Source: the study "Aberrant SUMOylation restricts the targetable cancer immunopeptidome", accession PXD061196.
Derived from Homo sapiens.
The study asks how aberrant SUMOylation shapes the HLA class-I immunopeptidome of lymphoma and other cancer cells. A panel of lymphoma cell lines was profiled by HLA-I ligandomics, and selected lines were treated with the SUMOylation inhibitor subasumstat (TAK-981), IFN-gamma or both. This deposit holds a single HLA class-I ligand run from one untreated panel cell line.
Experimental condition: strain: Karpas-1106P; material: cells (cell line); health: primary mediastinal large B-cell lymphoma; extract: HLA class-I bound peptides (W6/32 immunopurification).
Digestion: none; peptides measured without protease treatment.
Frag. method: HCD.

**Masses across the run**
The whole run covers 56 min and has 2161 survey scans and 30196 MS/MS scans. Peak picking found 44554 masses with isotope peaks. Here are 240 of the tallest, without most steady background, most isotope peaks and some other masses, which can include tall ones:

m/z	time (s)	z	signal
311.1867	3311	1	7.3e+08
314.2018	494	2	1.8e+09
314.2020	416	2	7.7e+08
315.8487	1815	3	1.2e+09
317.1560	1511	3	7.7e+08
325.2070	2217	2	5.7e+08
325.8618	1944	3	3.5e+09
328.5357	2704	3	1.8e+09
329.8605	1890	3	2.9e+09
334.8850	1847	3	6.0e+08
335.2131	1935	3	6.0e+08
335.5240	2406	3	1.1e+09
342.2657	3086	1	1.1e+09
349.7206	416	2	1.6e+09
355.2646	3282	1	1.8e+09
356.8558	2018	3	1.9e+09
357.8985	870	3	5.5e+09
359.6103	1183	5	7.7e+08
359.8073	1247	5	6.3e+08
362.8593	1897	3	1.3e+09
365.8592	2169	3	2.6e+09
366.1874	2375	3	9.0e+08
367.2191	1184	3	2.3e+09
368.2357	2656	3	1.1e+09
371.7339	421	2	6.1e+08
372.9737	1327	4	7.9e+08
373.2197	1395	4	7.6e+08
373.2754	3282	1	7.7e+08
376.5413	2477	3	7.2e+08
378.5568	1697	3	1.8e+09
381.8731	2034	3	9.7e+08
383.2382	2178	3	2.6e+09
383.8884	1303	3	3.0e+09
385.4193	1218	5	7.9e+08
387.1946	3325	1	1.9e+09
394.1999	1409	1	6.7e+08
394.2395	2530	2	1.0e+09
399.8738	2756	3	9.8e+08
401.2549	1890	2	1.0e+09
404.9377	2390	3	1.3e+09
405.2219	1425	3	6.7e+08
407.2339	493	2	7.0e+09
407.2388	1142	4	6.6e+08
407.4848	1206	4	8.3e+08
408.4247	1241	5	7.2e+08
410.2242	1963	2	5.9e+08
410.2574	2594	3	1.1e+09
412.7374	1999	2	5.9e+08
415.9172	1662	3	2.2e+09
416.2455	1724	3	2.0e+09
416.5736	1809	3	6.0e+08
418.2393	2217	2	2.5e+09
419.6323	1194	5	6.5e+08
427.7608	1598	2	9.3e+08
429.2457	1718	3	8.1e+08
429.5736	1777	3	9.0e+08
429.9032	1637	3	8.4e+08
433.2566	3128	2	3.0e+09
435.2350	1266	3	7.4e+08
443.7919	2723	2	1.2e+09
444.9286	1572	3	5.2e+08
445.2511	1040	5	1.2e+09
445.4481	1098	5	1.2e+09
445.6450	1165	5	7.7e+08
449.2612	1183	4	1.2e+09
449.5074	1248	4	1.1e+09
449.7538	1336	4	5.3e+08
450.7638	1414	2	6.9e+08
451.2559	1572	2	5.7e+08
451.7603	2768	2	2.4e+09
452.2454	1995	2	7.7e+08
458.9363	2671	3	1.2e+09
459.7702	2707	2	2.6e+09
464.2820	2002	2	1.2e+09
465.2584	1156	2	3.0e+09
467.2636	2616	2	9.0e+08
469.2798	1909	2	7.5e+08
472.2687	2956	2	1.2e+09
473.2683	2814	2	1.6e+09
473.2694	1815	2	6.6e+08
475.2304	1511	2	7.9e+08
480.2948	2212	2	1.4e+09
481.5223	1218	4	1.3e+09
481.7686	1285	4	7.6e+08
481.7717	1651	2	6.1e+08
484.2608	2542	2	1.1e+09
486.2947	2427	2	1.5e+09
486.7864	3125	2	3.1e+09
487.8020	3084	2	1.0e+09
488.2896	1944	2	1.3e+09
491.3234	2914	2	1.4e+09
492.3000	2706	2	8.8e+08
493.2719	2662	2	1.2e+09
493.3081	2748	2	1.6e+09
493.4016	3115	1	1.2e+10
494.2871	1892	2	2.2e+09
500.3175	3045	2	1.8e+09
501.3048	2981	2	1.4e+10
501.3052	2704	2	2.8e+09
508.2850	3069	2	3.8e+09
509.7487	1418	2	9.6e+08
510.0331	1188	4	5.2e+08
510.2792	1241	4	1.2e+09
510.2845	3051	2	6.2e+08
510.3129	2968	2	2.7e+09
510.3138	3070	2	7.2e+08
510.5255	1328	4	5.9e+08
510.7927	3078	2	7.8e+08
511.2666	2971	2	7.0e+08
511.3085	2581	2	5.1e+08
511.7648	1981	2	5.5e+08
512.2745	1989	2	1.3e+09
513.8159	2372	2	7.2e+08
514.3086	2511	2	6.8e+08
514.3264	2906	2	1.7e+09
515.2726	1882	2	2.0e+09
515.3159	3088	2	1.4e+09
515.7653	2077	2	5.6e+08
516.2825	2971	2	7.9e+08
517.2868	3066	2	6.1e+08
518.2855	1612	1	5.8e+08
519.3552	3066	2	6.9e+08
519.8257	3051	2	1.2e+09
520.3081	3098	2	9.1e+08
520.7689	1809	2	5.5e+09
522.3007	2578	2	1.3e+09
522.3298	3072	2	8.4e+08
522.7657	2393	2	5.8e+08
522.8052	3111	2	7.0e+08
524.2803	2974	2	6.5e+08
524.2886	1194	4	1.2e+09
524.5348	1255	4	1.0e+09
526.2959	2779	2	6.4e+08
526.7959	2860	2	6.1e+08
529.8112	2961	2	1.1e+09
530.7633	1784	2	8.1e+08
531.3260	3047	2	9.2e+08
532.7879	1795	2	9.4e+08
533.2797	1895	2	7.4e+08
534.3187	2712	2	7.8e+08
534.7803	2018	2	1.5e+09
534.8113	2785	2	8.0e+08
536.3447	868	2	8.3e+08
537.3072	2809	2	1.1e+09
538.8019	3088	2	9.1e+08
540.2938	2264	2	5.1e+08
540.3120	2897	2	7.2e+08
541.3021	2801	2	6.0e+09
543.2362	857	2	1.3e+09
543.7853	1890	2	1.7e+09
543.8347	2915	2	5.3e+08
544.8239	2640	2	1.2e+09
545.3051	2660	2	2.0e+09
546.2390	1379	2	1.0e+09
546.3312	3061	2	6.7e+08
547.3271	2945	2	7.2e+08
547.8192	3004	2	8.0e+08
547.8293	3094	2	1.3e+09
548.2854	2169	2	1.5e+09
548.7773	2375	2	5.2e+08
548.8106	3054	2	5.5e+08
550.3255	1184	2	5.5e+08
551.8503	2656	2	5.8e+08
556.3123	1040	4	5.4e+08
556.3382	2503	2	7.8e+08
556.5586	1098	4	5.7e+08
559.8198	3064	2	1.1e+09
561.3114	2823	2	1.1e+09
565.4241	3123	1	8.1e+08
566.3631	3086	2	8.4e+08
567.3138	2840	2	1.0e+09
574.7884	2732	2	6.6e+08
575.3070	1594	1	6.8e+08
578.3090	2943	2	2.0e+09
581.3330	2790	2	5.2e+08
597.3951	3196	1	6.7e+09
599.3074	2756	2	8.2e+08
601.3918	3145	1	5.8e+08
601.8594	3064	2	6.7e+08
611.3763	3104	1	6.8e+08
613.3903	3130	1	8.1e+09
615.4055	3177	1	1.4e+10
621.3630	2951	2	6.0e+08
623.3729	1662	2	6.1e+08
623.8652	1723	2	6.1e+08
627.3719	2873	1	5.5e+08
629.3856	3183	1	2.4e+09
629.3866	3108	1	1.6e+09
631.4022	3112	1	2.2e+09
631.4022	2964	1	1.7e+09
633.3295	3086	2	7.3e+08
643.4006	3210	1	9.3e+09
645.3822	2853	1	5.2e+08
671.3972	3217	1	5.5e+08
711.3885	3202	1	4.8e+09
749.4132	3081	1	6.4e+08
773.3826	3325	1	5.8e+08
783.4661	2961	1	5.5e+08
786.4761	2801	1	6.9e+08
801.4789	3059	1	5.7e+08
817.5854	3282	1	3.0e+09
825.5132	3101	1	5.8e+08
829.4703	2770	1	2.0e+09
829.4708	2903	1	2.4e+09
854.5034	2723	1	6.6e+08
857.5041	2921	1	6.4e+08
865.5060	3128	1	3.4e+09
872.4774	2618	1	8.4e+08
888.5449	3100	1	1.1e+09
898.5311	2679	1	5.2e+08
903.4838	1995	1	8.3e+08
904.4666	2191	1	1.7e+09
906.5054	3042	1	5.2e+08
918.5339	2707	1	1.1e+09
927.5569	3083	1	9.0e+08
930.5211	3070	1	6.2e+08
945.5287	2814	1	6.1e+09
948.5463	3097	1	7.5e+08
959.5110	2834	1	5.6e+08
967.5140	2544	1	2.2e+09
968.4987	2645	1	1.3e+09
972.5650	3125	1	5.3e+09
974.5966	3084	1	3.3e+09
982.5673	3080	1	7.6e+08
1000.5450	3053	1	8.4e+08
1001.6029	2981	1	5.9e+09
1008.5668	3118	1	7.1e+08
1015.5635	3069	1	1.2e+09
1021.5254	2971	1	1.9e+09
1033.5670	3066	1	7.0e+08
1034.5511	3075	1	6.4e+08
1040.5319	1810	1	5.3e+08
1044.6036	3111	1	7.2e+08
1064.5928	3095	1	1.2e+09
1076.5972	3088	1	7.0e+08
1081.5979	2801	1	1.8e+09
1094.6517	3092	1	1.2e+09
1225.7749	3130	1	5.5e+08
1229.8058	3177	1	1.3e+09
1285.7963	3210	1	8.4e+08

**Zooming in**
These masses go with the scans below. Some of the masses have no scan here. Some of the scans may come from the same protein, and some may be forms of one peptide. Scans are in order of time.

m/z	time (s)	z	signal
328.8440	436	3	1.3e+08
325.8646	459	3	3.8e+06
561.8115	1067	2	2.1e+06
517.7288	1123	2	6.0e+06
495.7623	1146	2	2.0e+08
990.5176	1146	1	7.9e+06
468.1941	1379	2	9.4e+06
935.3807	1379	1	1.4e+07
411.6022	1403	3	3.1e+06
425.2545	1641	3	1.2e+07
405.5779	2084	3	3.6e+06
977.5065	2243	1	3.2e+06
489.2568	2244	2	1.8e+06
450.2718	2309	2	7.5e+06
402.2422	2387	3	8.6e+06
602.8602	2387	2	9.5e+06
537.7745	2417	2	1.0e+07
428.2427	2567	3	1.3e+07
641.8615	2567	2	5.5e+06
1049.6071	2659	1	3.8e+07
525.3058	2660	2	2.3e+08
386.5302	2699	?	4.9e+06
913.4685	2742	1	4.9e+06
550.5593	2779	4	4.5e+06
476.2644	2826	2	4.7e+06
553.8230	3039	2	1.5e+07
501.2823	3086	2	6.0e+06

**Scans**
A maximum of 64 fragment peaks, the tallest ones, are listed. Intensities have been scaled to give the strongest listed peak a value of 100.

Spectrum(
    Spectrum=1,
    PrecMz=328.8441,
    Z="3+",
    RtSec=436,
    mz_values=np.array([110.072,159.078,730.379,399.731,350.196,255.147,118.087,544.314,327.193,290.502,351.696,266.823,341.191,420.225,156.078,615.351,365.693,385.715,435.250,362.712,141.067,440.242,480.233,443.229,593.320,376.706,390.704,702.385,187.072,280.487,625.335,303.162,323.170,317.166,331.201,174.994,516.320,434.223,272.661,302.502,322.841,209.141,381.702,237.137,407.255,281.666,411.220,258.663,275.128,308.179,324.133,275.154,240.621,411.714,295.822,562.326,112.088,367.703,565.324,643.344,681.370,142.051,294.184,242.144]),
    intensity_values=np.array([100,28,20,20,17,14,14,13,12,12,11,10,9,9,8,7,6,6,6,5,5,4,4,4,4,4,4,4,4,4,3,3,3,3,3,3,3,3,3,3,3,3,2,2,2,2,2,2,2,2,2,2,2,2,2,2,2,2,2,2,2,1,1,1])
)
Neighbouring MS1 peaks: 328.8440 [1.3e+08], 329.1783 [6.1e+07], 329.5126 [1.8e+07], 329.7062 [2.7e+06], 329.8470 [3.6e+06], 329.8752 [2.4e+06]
Peak assignments:
- y1, 118.087
- y2, 255.147
- y5++, 331.201
- y6++, 399.731
- y6+++, 266.823
- y7++, 435.250
- y7+++, 290.502
- b2, 187.072
- b3, 324.133
- b4, 480.233
- b4++, 240.621
- b5, 593.320
- b6, 730.379
- b6++, 365.693
- b7++, 434.223
- y2-H2O, 237.137
- a2, 159.078
- a5, 565.324
- a6, 702.385
- precursor-H2O+++, 322.841
- precursor-NH3+++, 323.170
- HH internal, 275.128
- HRL internal, 407.255
- HRLH internal, 544.314
- Imm-H, 110.072
- Imm-R-NH3, 112.088
Top hit: DAHRLHHV
Confidence: 99%
Protein: WD repeat-containing protein 1 (WDR1, O75083)

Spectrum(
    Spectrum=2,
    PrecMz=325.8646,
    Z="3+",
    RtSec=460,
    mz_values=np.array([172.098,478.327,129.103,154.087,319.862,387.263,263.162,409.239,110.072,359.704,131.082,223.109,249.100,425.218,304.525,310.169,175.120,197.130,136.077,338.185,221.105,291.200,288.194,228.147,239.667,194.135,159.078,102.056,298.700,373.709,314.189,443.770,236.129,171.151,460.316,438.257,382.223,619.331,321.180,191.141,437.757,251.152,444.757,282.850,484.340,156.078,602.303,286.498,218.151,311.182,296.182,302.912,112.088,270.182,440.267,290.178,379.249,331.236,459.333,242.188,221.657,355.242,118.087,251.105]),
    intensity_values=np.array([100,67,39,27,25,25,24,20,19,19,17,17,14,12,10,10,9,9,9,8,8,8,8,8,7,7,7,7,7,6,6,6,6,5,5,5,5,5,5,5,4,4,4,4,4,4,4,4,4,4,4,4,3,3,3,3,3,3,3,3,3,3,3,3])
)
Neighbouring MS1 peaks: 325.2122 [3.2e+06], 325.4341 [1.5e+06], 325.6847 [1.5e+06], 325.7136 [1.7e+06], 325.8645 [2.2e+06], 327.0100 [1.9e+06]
Peak assignments:
- y2, 218.151
- y3, 331.236
- y4, 459.333
- y5++, 298.700
- y6++, 355.242
- y7+++, 282.850
- b7++, 443.770
- y4-NH3++, 221.657
- b2-H2O, 249.100
- a1, 102.056
- precursor-H2O+++, 319.862
- Imm-H, 110.072
Top hit: EHIHKLKA
Confidence: 90%
Protein: Large ribosomal subunit protein eL19 (RPL19, P84098)

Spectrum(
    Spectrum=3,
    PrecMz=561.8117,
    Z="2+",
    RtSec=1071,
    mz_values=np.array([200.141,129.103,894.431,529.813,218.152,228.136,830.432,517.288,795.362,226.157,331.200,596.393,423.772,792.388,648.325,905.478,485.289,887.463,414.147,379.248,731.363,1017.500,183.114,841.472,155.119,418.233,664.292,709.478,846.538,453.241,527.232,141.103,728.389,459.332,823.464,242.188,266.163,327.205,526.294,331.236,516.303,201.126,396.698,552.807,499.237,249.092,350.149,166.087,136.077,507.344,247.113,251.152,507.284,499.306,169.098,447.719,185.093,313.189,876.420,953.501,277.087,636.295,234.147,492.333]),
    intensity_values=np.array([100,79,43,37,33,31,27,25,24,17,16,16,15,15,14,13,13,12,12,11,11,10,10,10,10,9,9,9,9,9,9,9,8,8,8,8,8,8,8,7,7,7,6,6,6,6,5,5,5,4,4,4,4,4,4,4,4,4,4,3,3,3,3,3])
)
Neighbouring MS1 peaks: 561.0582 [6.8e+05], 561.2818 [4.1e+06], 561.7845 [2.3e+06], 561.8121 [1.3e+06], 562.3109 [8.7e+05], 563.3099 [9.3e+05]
Compared with scan 2, the neutral mass is about 147.04 Da heavier. Recurring here: that scan's y2, y3 and y4. Shifted by that mass, divided by the ion's charge: that scan's b7++ to 517.288 (b8++ here).
Peak assignments:
- y2, 218.152
- y3, 331.236
- y4, 459.332
- y5, 596.393
- y6, 709.478
- y7, 846.538
- y7++, 423.772
- b2, 277.087
- b3, 414.147
- b4, 527.232
- b5, 664.292
- b6, 792.388
- b6++, 396.698
- b7, 905.478
- b7++, 453.241
- b8++, 517.288
- y2-H2O, 200.141
- y2-NH3, 201.126
- b3-CH4SO, 350.149
- b6-CH4SO, 728.389
- b7-CH4SO, 841.472
- b7-H2O, 887.463
- a2, 249.092
- a4, 499.237
- a5, 636.295
- precursor-CH4SO++, 529.813
- precursor-H2O++, 552.807
- IHK internal, 379.248
- IHKL internal, 492.333
- HKLK internal, 507.344
Top hit: M(+15.99)EHIHKLKA
Confidence: 99%
Protein: Large ribosomal subunit protein eL19 (RPL19, P84098)

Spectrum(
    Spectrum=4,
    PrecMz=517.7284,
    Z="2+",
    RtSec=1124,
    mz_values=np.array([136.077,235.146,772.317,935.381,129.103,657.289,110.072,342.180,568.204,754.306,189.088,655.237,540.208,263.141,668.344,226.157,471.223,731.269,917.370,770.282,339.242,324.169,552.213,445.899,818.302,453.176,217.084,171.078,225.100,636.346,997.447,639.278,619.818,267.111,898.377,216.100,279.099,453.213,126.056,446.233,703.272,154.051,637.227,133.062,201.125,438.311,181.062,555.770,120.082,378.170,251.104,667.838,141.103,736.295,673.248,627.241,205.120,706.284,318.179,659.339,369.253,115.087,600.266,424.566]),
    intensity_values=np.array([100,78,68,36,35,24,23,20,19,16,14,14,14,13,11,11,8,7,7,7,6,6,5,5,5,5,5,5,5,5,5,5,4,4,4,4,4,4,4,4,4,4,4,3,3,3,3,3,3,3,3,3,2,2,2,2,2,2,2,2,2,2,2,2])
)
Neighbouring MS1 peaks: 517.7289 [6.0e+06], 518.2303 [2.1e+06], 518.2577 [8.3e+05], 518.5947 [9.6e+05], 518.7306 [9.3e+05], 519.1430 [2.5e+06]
Peak assignments:
- y2, 205.120
- y3, 342.180
- y4, 471.223
- y5, 600.266
- y6, 657.289
- y7, 772.317
- y8, 935.381
- b2, 263.141
- b3, 378.170
- b8, 917.370
- y3-H2O, 324.169
- y4-H2O, 453.213
- y6-H2O, 639.278
- y7-H2O, 754.306
- a2, 235.146
- HS internal, 225.100
- YD-CO internal, 251.104
- EH internal, 267.111
- YD internal, 279.099
- GEEH internal, 453.176
- Imm-H, 110.072
- Imm-Y, 136.077
Top hit: VYDGEEHSV
Confidence: 99%
Protein: Melanoma-associated antigen B2 (MAGEB2, O15479)

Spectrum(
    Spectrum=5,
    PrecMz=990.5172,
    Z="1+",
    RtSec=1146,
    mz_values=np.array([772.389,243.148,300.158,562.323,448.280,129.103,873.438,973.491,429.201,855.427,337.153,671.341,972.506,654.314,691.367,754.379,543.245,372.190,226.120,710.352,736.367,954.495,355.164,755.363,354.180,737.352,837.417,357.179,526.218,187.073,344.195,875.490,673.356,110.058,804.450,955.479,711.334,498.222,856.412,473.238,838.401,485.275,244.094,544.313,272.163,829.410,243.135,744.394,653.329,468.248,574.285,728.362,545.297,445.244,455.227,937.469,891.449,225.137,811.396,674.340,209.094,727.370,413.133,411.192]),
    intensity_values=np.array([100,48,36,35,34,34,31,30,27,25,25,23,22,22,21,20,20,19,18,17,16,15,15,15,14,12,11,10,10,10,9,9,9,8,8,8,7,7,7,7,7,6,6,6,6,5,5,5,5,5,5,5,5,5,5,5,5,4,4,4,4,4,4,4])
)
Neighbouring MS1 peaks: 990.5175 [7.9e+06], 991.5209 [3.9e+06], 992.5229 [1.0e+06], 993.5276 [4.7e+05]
Peak assignments:
- y4, 448.280
- y5, 562.323
- y6, 691.367
- y7, 804.450
- y8, 875.490
- b2, 187.073
- b3, 300.158
- b4, 429.201
- b5, 543.245
- b6, 671.341
- b7, 772.389
- b8, 873.438
- y5-H2O, 544.313
- y5-NH3, 545.297
- y6-H2O, 673.356
- y6-NH3, 674.340
- b4-H2O, 411.192
- b5-NH3, 526.218
- b6-H2O, 653.329
- b6-NH3, 654.314
- b7-H2O, 754.379
- b7-NH3, 755.363
- b8-H2O, 855.427
- b8-NH3, 856.412
- a3, 272.163
- a7, 744.394
- precursor-H2O, 972.506
- precursor-NH3, 973.491
- IE internal, 243.135
- NK internal, 243.148
- EN internal, 244.094
- NKT internal, 344.195
- ENK-H2O internal, 354.180
- IEN internal, 357.179
- ENK internal, 372.190
- NKTT internal, 445.244
- ENKT internal, 473.238
- IENK internal, 485.275
Top hit: DAIENKTTV
Confidence: 99%
Protein: Guanine nucleotide-binding protein-like 3-like protein (GNL3L, Q9NVN8)

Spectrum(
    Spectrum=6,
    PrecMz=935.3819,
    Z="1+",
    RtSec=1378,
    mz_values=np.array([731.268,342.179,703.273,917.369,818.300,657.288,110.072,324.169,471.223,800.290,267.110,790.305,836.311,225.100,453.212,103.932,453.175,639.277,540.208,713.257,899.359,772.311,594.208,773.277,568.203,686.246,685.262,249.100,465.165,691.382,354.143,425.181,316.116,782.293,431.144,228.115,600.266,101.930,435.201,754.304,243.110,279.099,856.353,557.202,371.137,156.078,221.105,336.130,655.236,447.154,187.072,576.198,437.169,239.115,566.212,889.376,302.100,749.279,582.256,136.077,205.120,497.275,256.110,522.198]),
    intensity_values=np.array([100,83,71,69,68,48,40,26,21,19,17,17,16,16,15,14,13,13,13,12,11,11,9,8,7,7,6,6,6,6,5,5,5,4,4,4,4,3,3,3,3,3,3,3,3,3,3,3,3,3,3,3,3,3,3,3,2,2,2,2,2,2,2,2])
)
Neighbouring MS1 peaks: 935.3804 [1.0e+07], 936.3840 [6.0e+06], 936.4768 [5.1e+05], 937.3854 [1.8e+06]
Relative to scan 4, the neutral mass is about 99.07 Da lighter. Shared peaks include scan 4's y2, y3, y4, y5, y6 and y7. Shifted by that mass: that scan's b3 to 279.099 (b2 here), b8 to 818.300 (b7 here).
Peak assignments:
- y2, 205.120
- y3, 342.179
- y4, 471.223
- y5, 600.266
- y6, 657.288
- y7, 772.311
- b2, 279.099
- b4, 465.165
- b5, 594.208
- b6, 731.268
- b7, 818.300
- y3-H2O, 324.169
- y4-H2O, 453.212
- y5-H2O, 582.256
- y6-H2O, 639.277
- y7-H2O, 754.304
- b4-H2O, 447.154
- b5-H2O, 576.198
- b6-H2O, 713.257
- b7-H2O, 800.290
- a4, 437.169
- a5, 566.212
- a6, 703.273
- a7, 790.305
- precursor-H2O, 917.369
- GE internal, 187.072
- HS internal, 225.100
- EH-CO internal, 239.115
- EH-H2O internal, 249.100
- EH internal, 267.110
- DGE internal, 302.100
- GEE internal, 316.116
- EHS-H2O internal, 336.130
- EHS internal, 354.143
- DGEE internal, 431.144
- GEEH internal, 453.175
- Imm-H, 110.072
- Imm-Y, 136.077
Top hit: YDGEEHSV
Confidence: 99%
Protein: Melanoma-associated antigen B2 (MAGEB2, O15479)

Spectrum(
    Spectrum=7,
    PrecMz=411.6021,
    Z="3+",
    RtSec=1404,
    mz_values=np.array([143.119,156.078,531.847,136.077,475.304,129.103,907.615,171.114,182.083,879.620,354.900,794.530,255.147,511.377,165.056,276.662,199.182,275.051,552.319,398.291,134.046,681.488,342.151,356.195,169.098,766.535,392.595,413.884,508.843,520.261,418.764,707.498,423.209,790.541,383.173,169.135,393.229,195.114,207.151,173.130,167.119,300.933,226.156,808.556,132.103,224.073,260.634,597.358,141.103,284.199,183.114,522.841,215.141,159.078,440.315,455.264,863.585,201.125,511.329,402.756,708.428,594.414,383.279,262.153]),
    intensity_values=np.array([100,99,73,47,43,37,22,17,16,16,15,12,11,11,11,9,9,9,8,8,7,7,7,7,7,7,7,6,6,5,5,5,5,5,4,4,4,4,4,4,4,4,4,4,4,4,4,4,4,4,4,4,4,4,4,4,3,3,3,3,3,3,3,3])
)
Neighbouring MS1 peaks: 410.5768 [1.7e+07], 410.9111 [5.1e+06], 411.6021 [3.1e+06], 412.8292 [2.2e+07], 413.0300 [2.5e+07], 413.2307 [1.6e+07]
Peak assignments:
- y1, 156.078
- y2, 255.147
- y3, 356.195
- y4, 455.264
- y5, 552.319
- y5++, 276.662
- y7++, 418.764
- y8++, 475.304
- y9++, 531.847
- y9+++, 354.900
- y10+++, 392.595
- b2, 171.114
- b3, 284.199
- b6, 681.488
- y9-H2O++, 522.841
- a2, 143.119
- VT-CO internal, 173.130
- VT-H2O internal, 183.114
- VT internal, 201.125
- KP internal, 226.156
- IIR internal, 383.279
- IRK internal, 398.291
- IIRK internal, 511.377
Top hit: GLIIRKPVTVH
Confidence: 99%
Protein: Large ribosomal subunit protein eL19 (RPL19, P84098)

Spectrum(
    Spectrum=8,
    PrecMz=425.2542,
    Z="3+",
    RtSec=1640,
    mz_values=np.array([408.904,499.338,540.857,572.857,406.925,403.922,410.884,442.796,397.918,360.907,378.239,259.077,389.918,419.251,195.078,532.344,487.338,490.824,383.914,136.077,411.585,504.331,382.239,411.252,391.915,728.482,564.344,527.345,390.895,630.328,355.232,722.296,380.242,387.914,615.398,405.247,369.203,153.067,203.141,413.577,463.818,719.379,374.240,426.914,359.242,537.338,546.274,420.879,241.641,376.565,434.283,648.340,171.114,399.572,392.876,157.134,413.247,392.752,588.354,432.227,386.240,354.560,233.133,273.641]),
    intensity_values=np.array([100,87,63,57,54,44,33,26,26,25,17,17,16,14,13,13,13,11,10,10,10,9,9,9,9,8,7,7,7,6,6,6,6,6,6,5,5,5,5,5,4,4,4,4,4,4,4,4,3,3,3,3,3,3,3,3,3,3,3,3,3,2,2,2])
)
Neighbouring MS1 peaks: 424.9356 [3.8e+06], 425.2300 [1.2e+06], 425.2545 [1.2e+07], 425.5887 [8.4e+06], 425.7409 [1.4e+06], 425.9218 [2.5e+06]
Peak assignments:
- y2, 203.141
- y3, 359.242
- y4, 487.338
- y5, 615.398
- y6, 728.482
- y7++, 442.796
- y8++, 499.338
- y9++, 572.857
- y9+++, 382.239
- b4, 546.274
- b4++, 273.641
- y7-NH3++, 434.283
- y8-NH3++, 490.824
- y9-CH4SO++, 540.857
- y9-NH3++, 564.344
- b2-H2O, 259.077
- precursor-CH4SO+++, 403.922
- precursor-H2O+++, 419.251
Top hit: (+42.01)-SM(+15.99)LRLQKRLA
Confidence: 99%
Protein: Large ribosomal subunit protein eL19 (RPL19, P84098)

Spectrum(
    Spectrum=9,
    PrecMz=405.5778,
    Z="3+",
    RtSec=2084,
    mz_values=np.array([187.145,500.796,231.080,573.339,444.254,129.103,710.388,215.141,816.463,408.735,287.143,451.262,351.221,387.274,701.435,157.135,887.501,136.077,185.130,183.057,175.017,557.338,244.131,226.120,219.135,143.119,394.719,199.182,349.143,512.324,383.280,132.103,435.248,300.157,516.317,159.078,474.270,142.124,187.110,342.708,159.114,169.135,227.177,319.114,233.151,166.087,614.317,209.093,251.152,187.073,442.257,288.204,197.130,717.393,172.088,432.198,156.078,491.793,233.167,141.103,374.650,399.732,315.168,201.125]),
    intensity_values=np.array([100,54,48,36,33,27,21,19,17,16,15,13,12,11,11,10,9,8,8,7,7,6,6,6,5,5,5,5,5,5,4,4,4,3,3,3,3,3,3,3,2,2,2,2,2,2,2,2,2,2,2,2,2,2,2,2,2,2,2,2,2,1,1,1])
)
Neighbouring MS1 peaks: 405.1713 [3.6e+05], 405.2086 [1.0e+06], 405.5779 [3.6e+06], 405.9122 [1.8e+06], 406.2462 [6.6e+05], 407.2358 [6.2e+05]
Peak assignments:
- y3, 387.274
- y4, 516.317
- y5, 573.339
- y6, 701.435
- y6++, 351.221
- y7, 816.463
- y7++, 408.735
- y8, 887.501
- y8++, 444.254
- y9++, 500.796
- y10++, 557.338
- b2, 215.141
- y6-NH3++, 342.708
- y7-H2O++, 399.732
- y8-H2O++, 435.248
- y9-H2O++, 491.793
- b2-H2O, 197.130
- a2, 187.145
- LA-CO internal, 157.135
- AD-CO internal, 159.078
- LA internal, 185.130
- AD internal, 187.073
- LL-CO internal, 199.182
- LL internal, 227.177
- DK internal, 244.131
- LAD internal, 300.157
- ADK internal, 315.168
Top hit: TLLADKGEIRV
Confidence: 99%
Protein: Metastasis-associated protein MTA1 (MTA1, Q13330) (or a close relative)

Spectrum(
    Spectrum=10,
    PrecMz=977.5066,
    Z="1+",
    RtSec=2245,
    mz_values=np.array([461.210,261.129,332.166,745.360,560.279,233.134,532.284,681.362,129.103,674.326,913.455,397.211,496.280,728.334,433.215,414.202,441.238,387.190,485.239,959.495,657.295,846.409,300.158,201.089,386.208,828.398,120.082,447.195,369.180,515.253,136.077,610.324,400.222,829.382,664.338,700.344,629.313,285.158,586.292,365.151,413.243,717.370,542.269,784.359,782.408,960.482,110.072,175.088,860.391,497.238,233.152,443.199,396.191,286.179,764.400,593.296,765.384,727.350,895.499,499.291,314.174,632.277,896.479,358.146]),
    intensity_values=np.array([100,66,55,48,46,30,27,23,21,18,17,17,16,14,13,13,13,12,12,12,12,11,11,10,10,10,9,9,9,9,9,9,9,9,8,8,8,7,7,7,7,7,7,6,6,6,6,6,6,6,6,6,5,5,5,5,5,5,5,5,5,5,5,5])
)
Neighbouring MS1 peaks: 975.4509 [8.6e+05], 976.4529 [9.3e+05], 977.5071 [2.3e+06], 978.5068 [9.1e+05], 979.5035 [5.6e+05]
Peak assignments:
- y2, 233.152
- b2, 261.129
- b3, 332.166
- b4, 461.210
- b5, 560.279
- b6, 674.326
- b7, 745.360
- b8, 846.409
- y3-H2O, 286.179
- y4-H2O, 400.222
- y5-H2O, 499.291
- y6-NH3, 629.313
- b4-CH4SO, 397.211
- b4-H2O, 443.199
- b5-CH4SO, 496.280
- b5-H2O, 542.269
- b6-CH4SO, 610.324
- b6-NH3, 657.295
- b7-CH4SO, 681.362
- b7-H2O, 727.350
- b7-NH3, 728.334
- b8-CH4SO, 782.408
- b8-H2O, 828.398
- b8-NH3, 829.382
- a2, 233.134
- a4, 433.215
- a5, 532.284
- a7, 717.370
- precursor-H2O, 959.495
- precursor-NH3, 960.482
- AE internal, 201.089
- VNA internal, 285.158
- AEV internal, 300.158
- LAE internal, 314.174
- VNAT internal, 386.208
- LAEV internal, 413.243
- AEVN internal, 414.202
Top hit: M(+15.99)LAEVNATI
Confidence: 99%
Protein: Signal transducer and activator of transcription 5A (STAT5A, P42229) (or a close relative)

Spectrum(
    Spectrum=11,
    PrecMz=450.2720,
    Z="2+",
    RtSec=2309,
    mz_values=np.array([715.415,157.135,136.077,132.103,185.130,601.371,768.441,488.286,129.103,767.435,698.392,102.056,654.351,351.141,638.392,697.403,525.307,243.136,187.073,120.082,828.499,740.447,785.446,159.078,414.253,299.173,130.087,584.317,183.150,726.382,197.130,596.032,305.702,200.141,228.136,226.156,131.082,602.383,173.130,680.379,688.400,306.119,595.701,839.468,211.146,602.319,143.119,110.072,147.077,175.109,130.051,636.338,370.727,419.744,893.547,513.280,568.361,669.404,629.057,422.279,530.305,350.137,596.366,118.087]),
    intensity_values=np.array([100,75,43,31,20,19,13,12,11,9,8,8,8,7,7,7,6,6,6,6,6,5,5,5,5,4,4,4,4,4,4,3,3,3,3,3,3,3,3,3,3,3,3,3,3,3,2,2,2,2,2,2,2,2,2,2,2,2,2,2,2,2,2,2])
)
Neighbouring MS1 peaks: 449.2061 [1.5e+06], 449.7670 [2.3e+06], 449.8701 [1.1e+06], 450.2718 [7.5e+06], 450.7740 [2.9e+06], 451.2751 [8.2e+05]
Peak assignments:
- y1, 132.103
- y4, 488.286
- y5, 601.371
- y6, 715.415
- y7, 828.499
- b2, 185.130
- b3, 299.173
- b5, 568.361
- b6, 697.403
- b7, 768.441
- y6-NH3, 698.392
- b6-NH3, 680.379
- a2, 157.135
- a6, 669.404
- a7, 740.447
- LN-CO internal, 200.141
- LN internal, 228.136
- NIRE internal, 513.280
- Imm-E, 102.056
Top hit: ALNIREAI
Confidence: 98%
Protein: Actin-histidine N-methyltransferase (SETD3, Q86TU7)

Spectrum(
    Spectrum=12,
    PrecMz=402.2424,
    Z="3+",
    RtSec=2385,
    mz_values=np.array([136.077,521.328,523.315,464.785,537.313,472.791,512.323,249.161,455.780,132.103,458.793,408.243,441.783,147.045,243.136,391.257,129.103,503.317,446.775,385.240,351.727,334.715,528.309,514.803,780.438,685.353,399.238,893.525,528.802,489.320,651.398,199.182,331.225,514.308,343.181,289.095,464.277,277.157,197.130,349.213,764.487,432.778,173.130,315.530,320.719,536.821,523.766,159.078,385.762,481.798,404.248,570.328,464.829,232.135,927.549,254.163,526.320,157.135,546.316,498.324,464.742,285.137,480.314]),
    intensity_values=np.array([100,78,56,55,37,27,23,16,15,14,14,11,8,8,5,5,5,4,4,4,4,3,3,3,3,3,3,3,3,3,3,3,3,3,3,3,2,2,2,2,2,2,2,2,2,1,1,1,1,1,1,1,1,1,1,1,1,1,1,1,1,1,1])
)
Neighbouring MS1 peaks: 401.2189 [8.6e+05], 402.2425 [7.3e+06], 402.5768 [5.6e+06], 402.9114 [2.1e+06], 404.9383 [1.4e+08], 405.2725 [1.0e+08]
Peak assignments:
- y1, 132.103
- y6++, 408.243
- y7++, 464.785
- y8++, 521.328
- b2, 277.157
- b5++, 351.727
- b7++, 472.791
- b8++, 537.313
- y2-H2O, 243.136
- y6-H2O++, 399.238
- y7-H2O++, 455.780
- y8-H2O++, 512.323
- b7-NH3, 927.549
- b7-NH3++, 464.277
- b8-H2O++, 528.309
- b8-NH3++, 528.802
- a2, 249.161
- Imm-Y, 136.077
Top hit: YLIRRIEEL
Confidence: 99%
Protein: Metastasis-associated protein MTA1 (MTA1, Q13330) (or a close relative)

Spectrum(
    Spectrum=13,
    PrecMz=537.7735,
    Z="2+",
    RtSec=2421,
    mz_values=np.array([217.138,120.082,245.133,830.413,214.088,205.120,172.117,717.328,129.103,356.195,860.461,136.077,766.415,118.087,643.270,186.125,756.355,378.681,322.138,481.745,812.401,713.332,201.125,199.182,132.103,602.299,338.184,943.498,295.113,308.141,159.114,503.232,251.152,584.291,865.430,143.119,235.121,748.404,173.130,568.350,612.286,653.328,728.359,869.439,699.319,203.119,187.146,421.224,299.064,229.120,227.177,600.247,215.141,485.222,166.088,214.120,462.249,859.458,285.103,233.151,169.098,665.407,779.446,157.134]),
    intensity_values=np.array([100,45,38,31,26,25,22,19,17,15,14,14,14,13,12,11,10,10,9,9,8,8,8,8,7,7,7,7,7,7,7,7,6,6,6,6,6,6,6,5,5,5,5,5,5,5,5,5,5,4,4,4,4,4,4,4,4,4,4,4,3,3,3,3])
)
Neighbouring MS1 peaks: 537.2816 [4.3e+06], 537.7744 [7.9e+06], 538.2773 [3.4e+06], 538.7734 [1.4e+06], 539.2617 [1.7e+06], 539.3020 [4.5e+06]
Peak assignments:
- y1, 118.087
- y3, 356.195
- y4, 503.232
- y5, 602.299
- y6, 717.328
- y7, 830.413
- y8, 943.498
- b2, 245.133
- y2-H2O, 201.125
- y3-H2O, 338.184
- y4-H2O, 485.222
- y5-H2O, 584.291
- y6-CH4SO, 653.328
- y6-H2O, 699.319
- y7-CH4SO, 766.415
- y7-H2O, 812.401
- a2, 217.138
Top hit: MLLDVM(+15.99)HTV
Confidence: 99%
Protein: Poly(A)-specific ribonuclease PARN (PARN, O95453)

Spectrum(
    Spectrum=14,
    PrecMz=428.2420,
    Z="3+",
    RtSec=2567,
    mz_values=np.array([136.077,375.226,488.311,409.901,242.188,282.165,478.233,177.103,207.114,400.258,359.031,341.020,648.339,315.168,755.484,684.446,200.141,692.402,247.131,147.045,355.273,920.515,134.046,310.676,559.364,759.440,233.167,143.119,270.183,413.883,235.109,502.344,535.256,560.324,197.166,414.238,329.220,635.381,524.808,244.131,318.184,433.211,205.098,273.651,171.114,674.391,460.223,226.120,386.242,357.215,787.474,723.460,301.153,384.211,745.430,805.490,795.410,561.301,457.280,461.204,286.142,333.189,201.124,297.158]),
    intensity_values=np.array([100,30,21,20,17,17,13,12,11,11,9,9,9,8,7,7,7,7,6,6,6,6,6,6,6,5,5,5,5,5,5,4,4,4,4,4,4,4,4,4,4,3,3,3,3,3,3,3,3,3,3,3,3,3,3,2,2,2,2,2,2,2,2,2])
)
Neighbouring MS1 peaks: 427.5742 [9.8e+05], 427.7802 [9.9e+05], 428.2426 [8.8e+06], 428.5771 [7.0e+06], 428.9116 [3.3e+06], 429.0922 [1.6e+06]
Peak assignments:
- y1, 134.046
- y2, 247.131
- y3, 375.226
- y4, 488.311
- y5, 635.381
- y6, 692.402
- y7, 805.490
- y8, 920.515
- y9++, 524.808
- y10++, 560.324
- b2, 235.109
- b4, 478.233
- b6, 648.339
- b7, 795.410
- y3-H2O, 357.215
- y6-H2O, 674.391
- y7-H2O, 787.474
- b4-H2O, 460.223
- b4-NH3, 461.204
- a2, 207.114
- IG-CO internal, 143.119
- IG internal, 171.114
- GF-CO internal, 177.103
- AK internal, 200.141
- GF internal, 205.098
- IK internal, 242.188
- KD internal, 244.131
- DIG internal, 286.142
- AKD internal, 315.168
- IGF internal, 318.184
- IKL internal, 355.273
- KDIG internal, 414.238
- DIGF internal, 433.211
- FIKL internal, 502.344
- Imm-Y, 136.077
Top hit: YAKDIGFIKLD
Confidence: 99%
Protein: Small ribosomal subunit protein uS14 (RPS29, P62273)

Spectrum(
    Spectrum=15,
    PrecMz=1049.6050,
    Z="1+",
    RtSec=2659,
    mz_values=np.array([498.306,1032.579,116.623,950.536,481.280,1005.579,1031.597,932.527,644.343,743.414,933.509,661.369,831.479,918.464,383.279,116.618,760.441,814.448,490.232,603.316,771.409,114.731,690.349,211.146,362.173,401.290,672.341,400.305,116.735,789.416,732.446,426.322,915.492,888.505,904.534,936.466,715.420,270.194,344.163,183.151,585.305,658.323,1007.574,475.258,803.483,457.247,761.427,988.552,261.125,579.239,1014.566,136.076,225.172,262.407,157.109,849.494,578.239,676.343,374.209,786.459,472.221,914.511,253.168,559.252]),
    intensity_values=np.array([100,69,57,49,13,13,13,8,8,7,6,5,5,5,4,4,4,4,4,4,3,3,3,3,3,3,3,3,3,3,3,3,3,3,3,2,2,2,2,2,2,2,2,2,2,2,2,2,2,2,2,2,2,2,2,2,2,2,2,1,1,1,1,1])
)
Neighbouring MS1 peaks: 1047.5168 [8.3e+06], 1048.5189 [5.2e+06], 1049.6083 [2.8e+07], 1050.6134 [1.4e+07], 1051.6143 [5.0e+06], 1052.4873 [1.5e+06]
Peak assignments:
- b2, 270.194
- b3, 383.279
- b4, 498.306
- b5, 661.369
- b6, 760.441
- b7, 831.479
- b8, 932.527
- b4-NH3, 481.280
- b5-NH3, 644.343
- b6-NH3, 743.414
- b7-NH3, 814.448
- b8-H2O, 914.511
- b8-NH3, 915.492
- a6, 732.446
- a7, 803.483
- a8, 904.534
- precursor-H2O, 1031.597
- precursor-NH3, 1032.579
- Imm-Y, 136.076
Top hit: RLLDYVATV
Confidence: 99%
Protein: Dual E2 ubiquitin-conjugating enzyme/E3 ubiquitin-protein ligase BIRC6 (BIRC6, Q9NR09)

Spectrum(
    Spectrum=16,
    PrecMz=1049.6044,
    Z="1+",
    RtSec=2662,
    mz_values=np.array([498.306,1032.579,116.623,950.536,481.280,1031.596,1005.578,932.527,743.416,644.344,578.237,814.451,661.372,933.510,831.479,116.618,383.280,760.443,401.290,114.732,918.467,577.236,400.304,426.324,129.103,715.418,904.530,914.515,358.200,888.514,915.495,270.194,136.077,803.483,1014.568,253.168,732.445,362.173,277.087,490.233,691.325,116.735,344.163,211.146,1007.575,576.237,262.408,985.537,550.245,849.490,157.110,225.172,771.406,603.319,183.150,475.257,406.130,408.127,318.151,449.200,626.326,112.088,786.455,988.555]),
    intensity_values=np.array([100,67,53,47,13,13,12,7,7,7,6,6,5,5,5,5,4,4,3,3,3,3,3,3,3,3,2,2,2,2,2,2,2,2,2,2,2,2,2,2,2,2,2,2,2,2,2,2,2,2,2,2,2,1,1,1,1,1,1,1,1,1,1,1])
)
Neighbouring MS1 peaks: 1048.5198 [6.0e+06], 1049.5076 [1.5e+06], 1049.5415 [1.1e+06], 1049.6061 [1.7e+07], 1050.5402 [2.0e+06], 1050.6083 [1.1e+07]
Same precursor as scan 15 and at about the same time. Recurring here: that scan's b2, b3, b4, b5, b6, b7 and b8.
Peak assignments:
- b2, 270.194
- b3, 383.280
- b4, 498.306
- b5, 661.372
- b6, 760.443
- b7, 831.479
- b8, 932.527
- b4-NH3, 481.280
- b5-NH3, 644.344
- b6-NH3, 743.416
- b7-NH3, 814.451
- b8-H2O, 914.515
- b8-NH3, 915.495
- a6, 732.445
- a7, 803.483
- a8, 904.530
- precursor-H2O, 1031.596
- precursor-NH3, 1032.579
- Imm-R-NH3, 112.088
- Imm-Y, 136.077
Top hit: RLLDYVATV
Confidence: 99%
Protein: Dual E2 ubiquitin-conjugating enzyme/E3 ubiquitin-protein ligase BIRC6 (BIRC6, Q9NR09)

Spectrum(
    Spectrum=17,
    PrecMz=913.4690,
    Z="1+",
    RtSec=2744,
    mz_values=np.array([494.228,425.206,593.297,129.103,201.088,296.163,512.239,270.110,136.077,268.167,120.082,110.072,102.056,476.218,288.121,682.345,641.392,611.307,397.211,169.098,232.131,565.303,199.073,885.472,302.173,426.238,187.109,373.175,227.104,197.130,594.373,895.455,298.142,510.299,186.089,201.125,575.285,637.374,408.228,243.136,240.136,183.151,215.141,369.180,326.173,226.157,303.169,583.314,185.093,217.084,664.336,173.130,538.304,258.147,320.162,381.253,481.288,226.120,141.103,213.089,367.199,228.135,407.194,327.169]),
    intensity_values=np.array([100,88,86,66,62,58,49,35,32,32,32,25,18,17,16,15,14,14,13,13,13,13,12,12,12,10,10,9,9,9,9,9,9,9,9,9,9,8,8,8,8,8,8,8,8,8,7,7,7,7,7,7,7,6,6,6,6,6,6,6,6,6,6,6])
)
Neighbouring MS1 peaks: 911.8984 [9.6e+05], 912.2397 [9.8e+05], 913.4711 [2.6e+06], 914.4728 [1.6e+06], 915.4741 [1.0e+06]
Peak assignments:
- y2, 232.131
- y3, 303.169
- b3, 296.163
- b4, 425.206
- b5, 512.239
- b6, 611.307
- b7, 682.345
- b4-H2O, 407.194
- b5-H2O, 494.228
- b6-H2O, 593.297
- b7-H2O, 664.336
- a2, 197.130
- a3, 268.167
- a4, 397.211
- a6, 583.314
- precursor-H2O, 895.455
- SV-H2O internal, 169.098
- AN internal, 186.089
- SV internal, 187.109
- ES-H2O internal, 199.073
- AE internal, 201.088
- ES internal, 217.084
- SVA-H2O internal, 240.136
- SVA internal, 258.147
- AES-H2O internal, 270.110
- AES internal, 288.121
- Imm-E, 102.056
Top hit: (-17.03)-QLAESVANV
Confidence: 99%
Protein: Epidermal growth factor receptor kinase substrate 8 (EPS8, Q12929)

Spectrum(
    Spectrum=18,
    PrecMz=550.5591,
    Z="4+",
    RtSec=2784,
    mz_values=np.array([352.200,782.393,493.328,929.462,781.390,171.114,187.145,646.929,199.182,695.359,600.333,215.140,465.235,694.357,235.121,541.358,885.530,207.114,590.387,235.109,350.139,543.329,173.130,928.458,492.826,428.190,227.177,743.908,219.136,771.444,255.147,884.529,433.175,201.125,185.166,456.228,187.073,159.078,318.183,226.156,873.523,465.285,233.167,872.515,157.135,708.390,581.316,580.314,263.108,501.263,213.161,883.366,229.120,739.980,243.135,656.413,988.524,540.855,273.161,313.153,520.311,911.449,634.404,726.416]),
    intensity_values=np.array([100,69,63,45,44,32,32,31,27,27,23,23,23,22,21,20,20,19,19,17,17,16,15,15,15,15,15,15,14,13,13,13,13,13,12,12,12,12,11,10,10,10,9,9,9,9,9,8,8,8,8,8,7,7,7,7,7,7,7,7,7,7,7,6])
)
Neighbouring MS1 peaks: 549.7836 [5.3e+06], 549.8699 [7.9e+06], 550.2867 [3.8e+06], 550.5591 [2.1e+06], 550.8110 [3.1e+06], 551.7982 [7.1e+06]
Peak assignments:
- y9, 988.524
- y13++, 708.390
- y14++, 743.908
- b4, 501.263
- b5, 600.333
Top hit: VRMNVLADALKSINNAEKRG
Confidence: 90%
Protein: Small ribosomal subunit protein uS8 (RPS15A, P62244)

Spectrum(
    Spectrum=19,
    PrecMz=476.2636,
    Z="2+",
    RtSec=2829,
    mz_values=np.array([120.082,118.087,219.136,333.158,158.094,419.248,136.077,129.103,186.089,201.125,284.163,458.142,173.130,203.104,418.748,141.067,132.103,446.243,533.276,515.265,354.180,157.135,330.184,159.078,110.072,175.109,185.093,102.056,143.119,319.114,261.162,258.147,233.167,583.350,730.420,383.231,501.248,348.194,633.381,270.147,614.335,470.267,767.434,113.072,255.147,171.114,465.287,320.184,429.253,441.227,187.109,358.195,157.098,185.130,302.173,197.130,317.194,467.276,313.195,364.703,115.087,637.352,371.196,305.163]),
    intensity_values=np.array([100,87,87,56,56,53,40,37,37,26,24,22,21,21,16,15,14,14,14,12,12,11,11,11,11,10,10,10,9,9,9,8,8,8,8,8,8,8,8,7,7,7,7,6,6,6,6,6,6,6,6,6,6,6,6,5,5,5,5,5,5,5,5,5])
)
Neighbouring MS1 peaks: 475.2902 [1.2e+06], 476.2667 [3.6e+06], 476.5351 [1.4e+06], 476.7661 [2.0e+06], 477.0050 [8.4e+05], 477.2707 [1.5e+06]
Peak assignments:
- y1, 118.087
- y2, 219.136
- y3, 320.184
- y4, 419.248
- b2, 186.089
- b3, 333.158
- b4, 446.243
- b5, 533.276
- y2-H2O, 201.125
- y3-H2O, 302.173
- b5-H2O, 515.265
- b6-H2O, 614.335
- a2, 158.094
- a3, 305.163
- TT-CO internal, 175.109
- TT-H2O internal, 185.093
- SV internal, 187.109
- TT internal, 203.104
- FL-CO internal, 233.167
- FL internal, 261.162
- FLS-H2O internal, 330.184
- FLS internal, 348.194
- Imm-F, 120.082
Top hit: NAFLSVTTV
Confidence: 99%
Protein: PDZ domain-containing RING finger protein 4 (PDZRN4, Q6ZMN7)

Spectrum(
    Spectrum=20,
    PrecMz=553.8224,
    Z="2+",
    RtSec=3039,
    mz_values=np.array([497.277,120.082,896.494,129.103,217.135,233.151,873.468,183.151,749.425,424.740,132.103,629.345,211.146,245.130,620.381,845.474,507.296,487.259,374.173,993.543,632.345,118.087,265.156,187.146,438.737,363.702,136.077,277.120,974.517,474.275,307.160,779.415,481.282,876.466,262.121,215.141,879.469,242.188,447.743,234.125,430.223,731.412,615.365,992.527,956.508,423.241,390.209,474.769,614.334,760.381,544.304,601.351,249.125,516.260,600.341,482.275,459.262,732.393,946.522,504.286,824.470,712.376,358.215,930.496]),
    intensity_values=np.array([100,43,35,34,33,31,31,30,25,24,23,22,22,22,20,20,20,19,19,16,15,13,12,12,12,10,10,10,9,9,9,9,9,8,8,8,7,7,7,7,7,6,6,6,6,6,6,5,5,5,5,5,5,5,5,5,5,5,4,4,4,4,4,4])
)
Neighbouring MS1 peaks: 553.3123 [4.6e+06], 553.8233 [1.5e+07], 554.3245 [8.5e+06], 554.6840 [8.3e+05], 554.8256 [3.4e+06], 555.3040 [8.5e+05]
Peak assignments:
- y1, 118.087
- y2, 265.156
- y4, 507.296
- y5, 620.381
- y6, 749.425
- y7, 896.494
- y8, 993.543
- y8++, 497.277
- b2, 211.146
- b3, 358.215
- b4, 487.259
- b5, 600.341
- y6-H2O, 731.412
- y6-NH3, 732.393
- y7-NH3, 879.469
- b7-H2O, 824.470
- a2, 183.151
- a4, 459.262
- PF-CO internal, 217.135
- NF-CO internal, 234.125
- IK internal, 242.188
- PF internal, 245.130
- FE-CO internal, 249.125
- NF internal, 262.121
- FE internal, 277.120
- PFE internal, 374.173
- Imm-F, 120.082
Top hit: LPFEIKNFV
Confidence: 90%
Protein: Aspartate--tRNA ligase, mitochondrial (DARS2, Q6PI48)

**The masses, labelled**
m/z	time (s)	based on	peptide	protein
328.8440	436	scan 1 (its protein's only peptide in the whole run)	DAHRLHHV	WDR1 (rests on one peptide)
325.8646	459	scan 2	EHIHKLKA	RPL19
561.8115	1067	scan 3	M(+15.99)EHIHKLKA	RPL19
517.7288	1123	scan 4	VYDGEEHSV	MAGEB2
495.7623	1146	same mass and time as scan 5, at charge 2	DAIENKTTV	GNL3L
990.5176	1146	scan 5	DAIENKTTV	GNL3L
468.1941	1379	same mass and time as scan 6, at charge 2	YDGEEHSV	MAGEB2
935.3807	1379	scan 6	YDGEEHSV	MAGEB2
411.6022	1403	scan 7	GLIIRKPVTVH	RPL19
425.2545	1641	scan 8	(+42.01)-SM(+15.99)LRLQKRLA	RPL19
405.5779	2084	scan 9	TLLADKGEIRV	MTA1 (or a close relative)
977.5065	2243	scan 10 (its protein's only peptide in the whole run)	M(+15.99)LAEVNATI	STAT5A (or a close relative) (rests on one peptide)
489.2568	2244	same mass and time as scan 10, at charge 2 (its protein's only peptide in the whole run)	M(+15.99)LAEVNATI	STAT5A (or a close relative) (rests on one peptide)
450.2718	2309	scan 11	ALNIREAI	SETD3
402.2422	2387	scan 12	YLIRRIEEL	MTA1 (or a close relative)
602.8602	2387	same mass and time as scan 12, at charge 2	YLIRRIEEL	MTA1 (or a close relative)
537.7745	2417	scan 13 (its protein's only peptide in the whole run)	MLLDVM(+15.99)HTV	PARN (rests on one peptide)
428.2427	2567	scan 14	YAKDIGFIKLD	RPS29
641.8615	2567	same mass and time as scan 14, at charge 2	YAKDIGFIKLD	RPS29
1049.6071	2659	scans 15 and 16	RLLDYVATV	BIRC6
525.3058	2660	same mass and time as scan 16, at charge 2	RLLDYVATV	BIRC6
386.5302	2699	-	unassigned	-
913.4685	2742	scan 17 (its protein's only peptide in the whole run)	(-17.03)-QLAESVANV	EPS8 (rests on one peptide)
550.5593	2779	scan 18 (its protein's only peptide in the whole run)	VRMNVLADALKSINNAEKRG	RPS15A (rests on one peptide)
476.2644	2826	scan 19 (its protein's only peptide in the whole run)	NAFLSVTTV	PDZRN4 (rests on one peptide)
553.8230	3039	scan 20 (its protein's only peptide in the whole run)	LPFEIKNFV	DARS2 (rests on one peptide)
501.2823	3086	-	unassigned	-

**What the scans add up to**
- Scans 2, 3, 7 and 8: 4 peptides of Large ribosomal subunit protein eL19 (RPL19, P84098). These scans cover residues 2-11, 48-58 and 139-147 of its 196 residues.
- Scans 4 and 6: 2 peptides of Melanoma-associated antigen B2 (MAGEB2, O15479). These scans cover residues 232-240 of its 319 residues.
- Scans 9 and 12: 2 peptides of Metastasis-associated protein MTA1 (MTA1, Q13330). These scans cover residues 22-30 and 159-169 of its 715 residues. Each could also come from a close relative.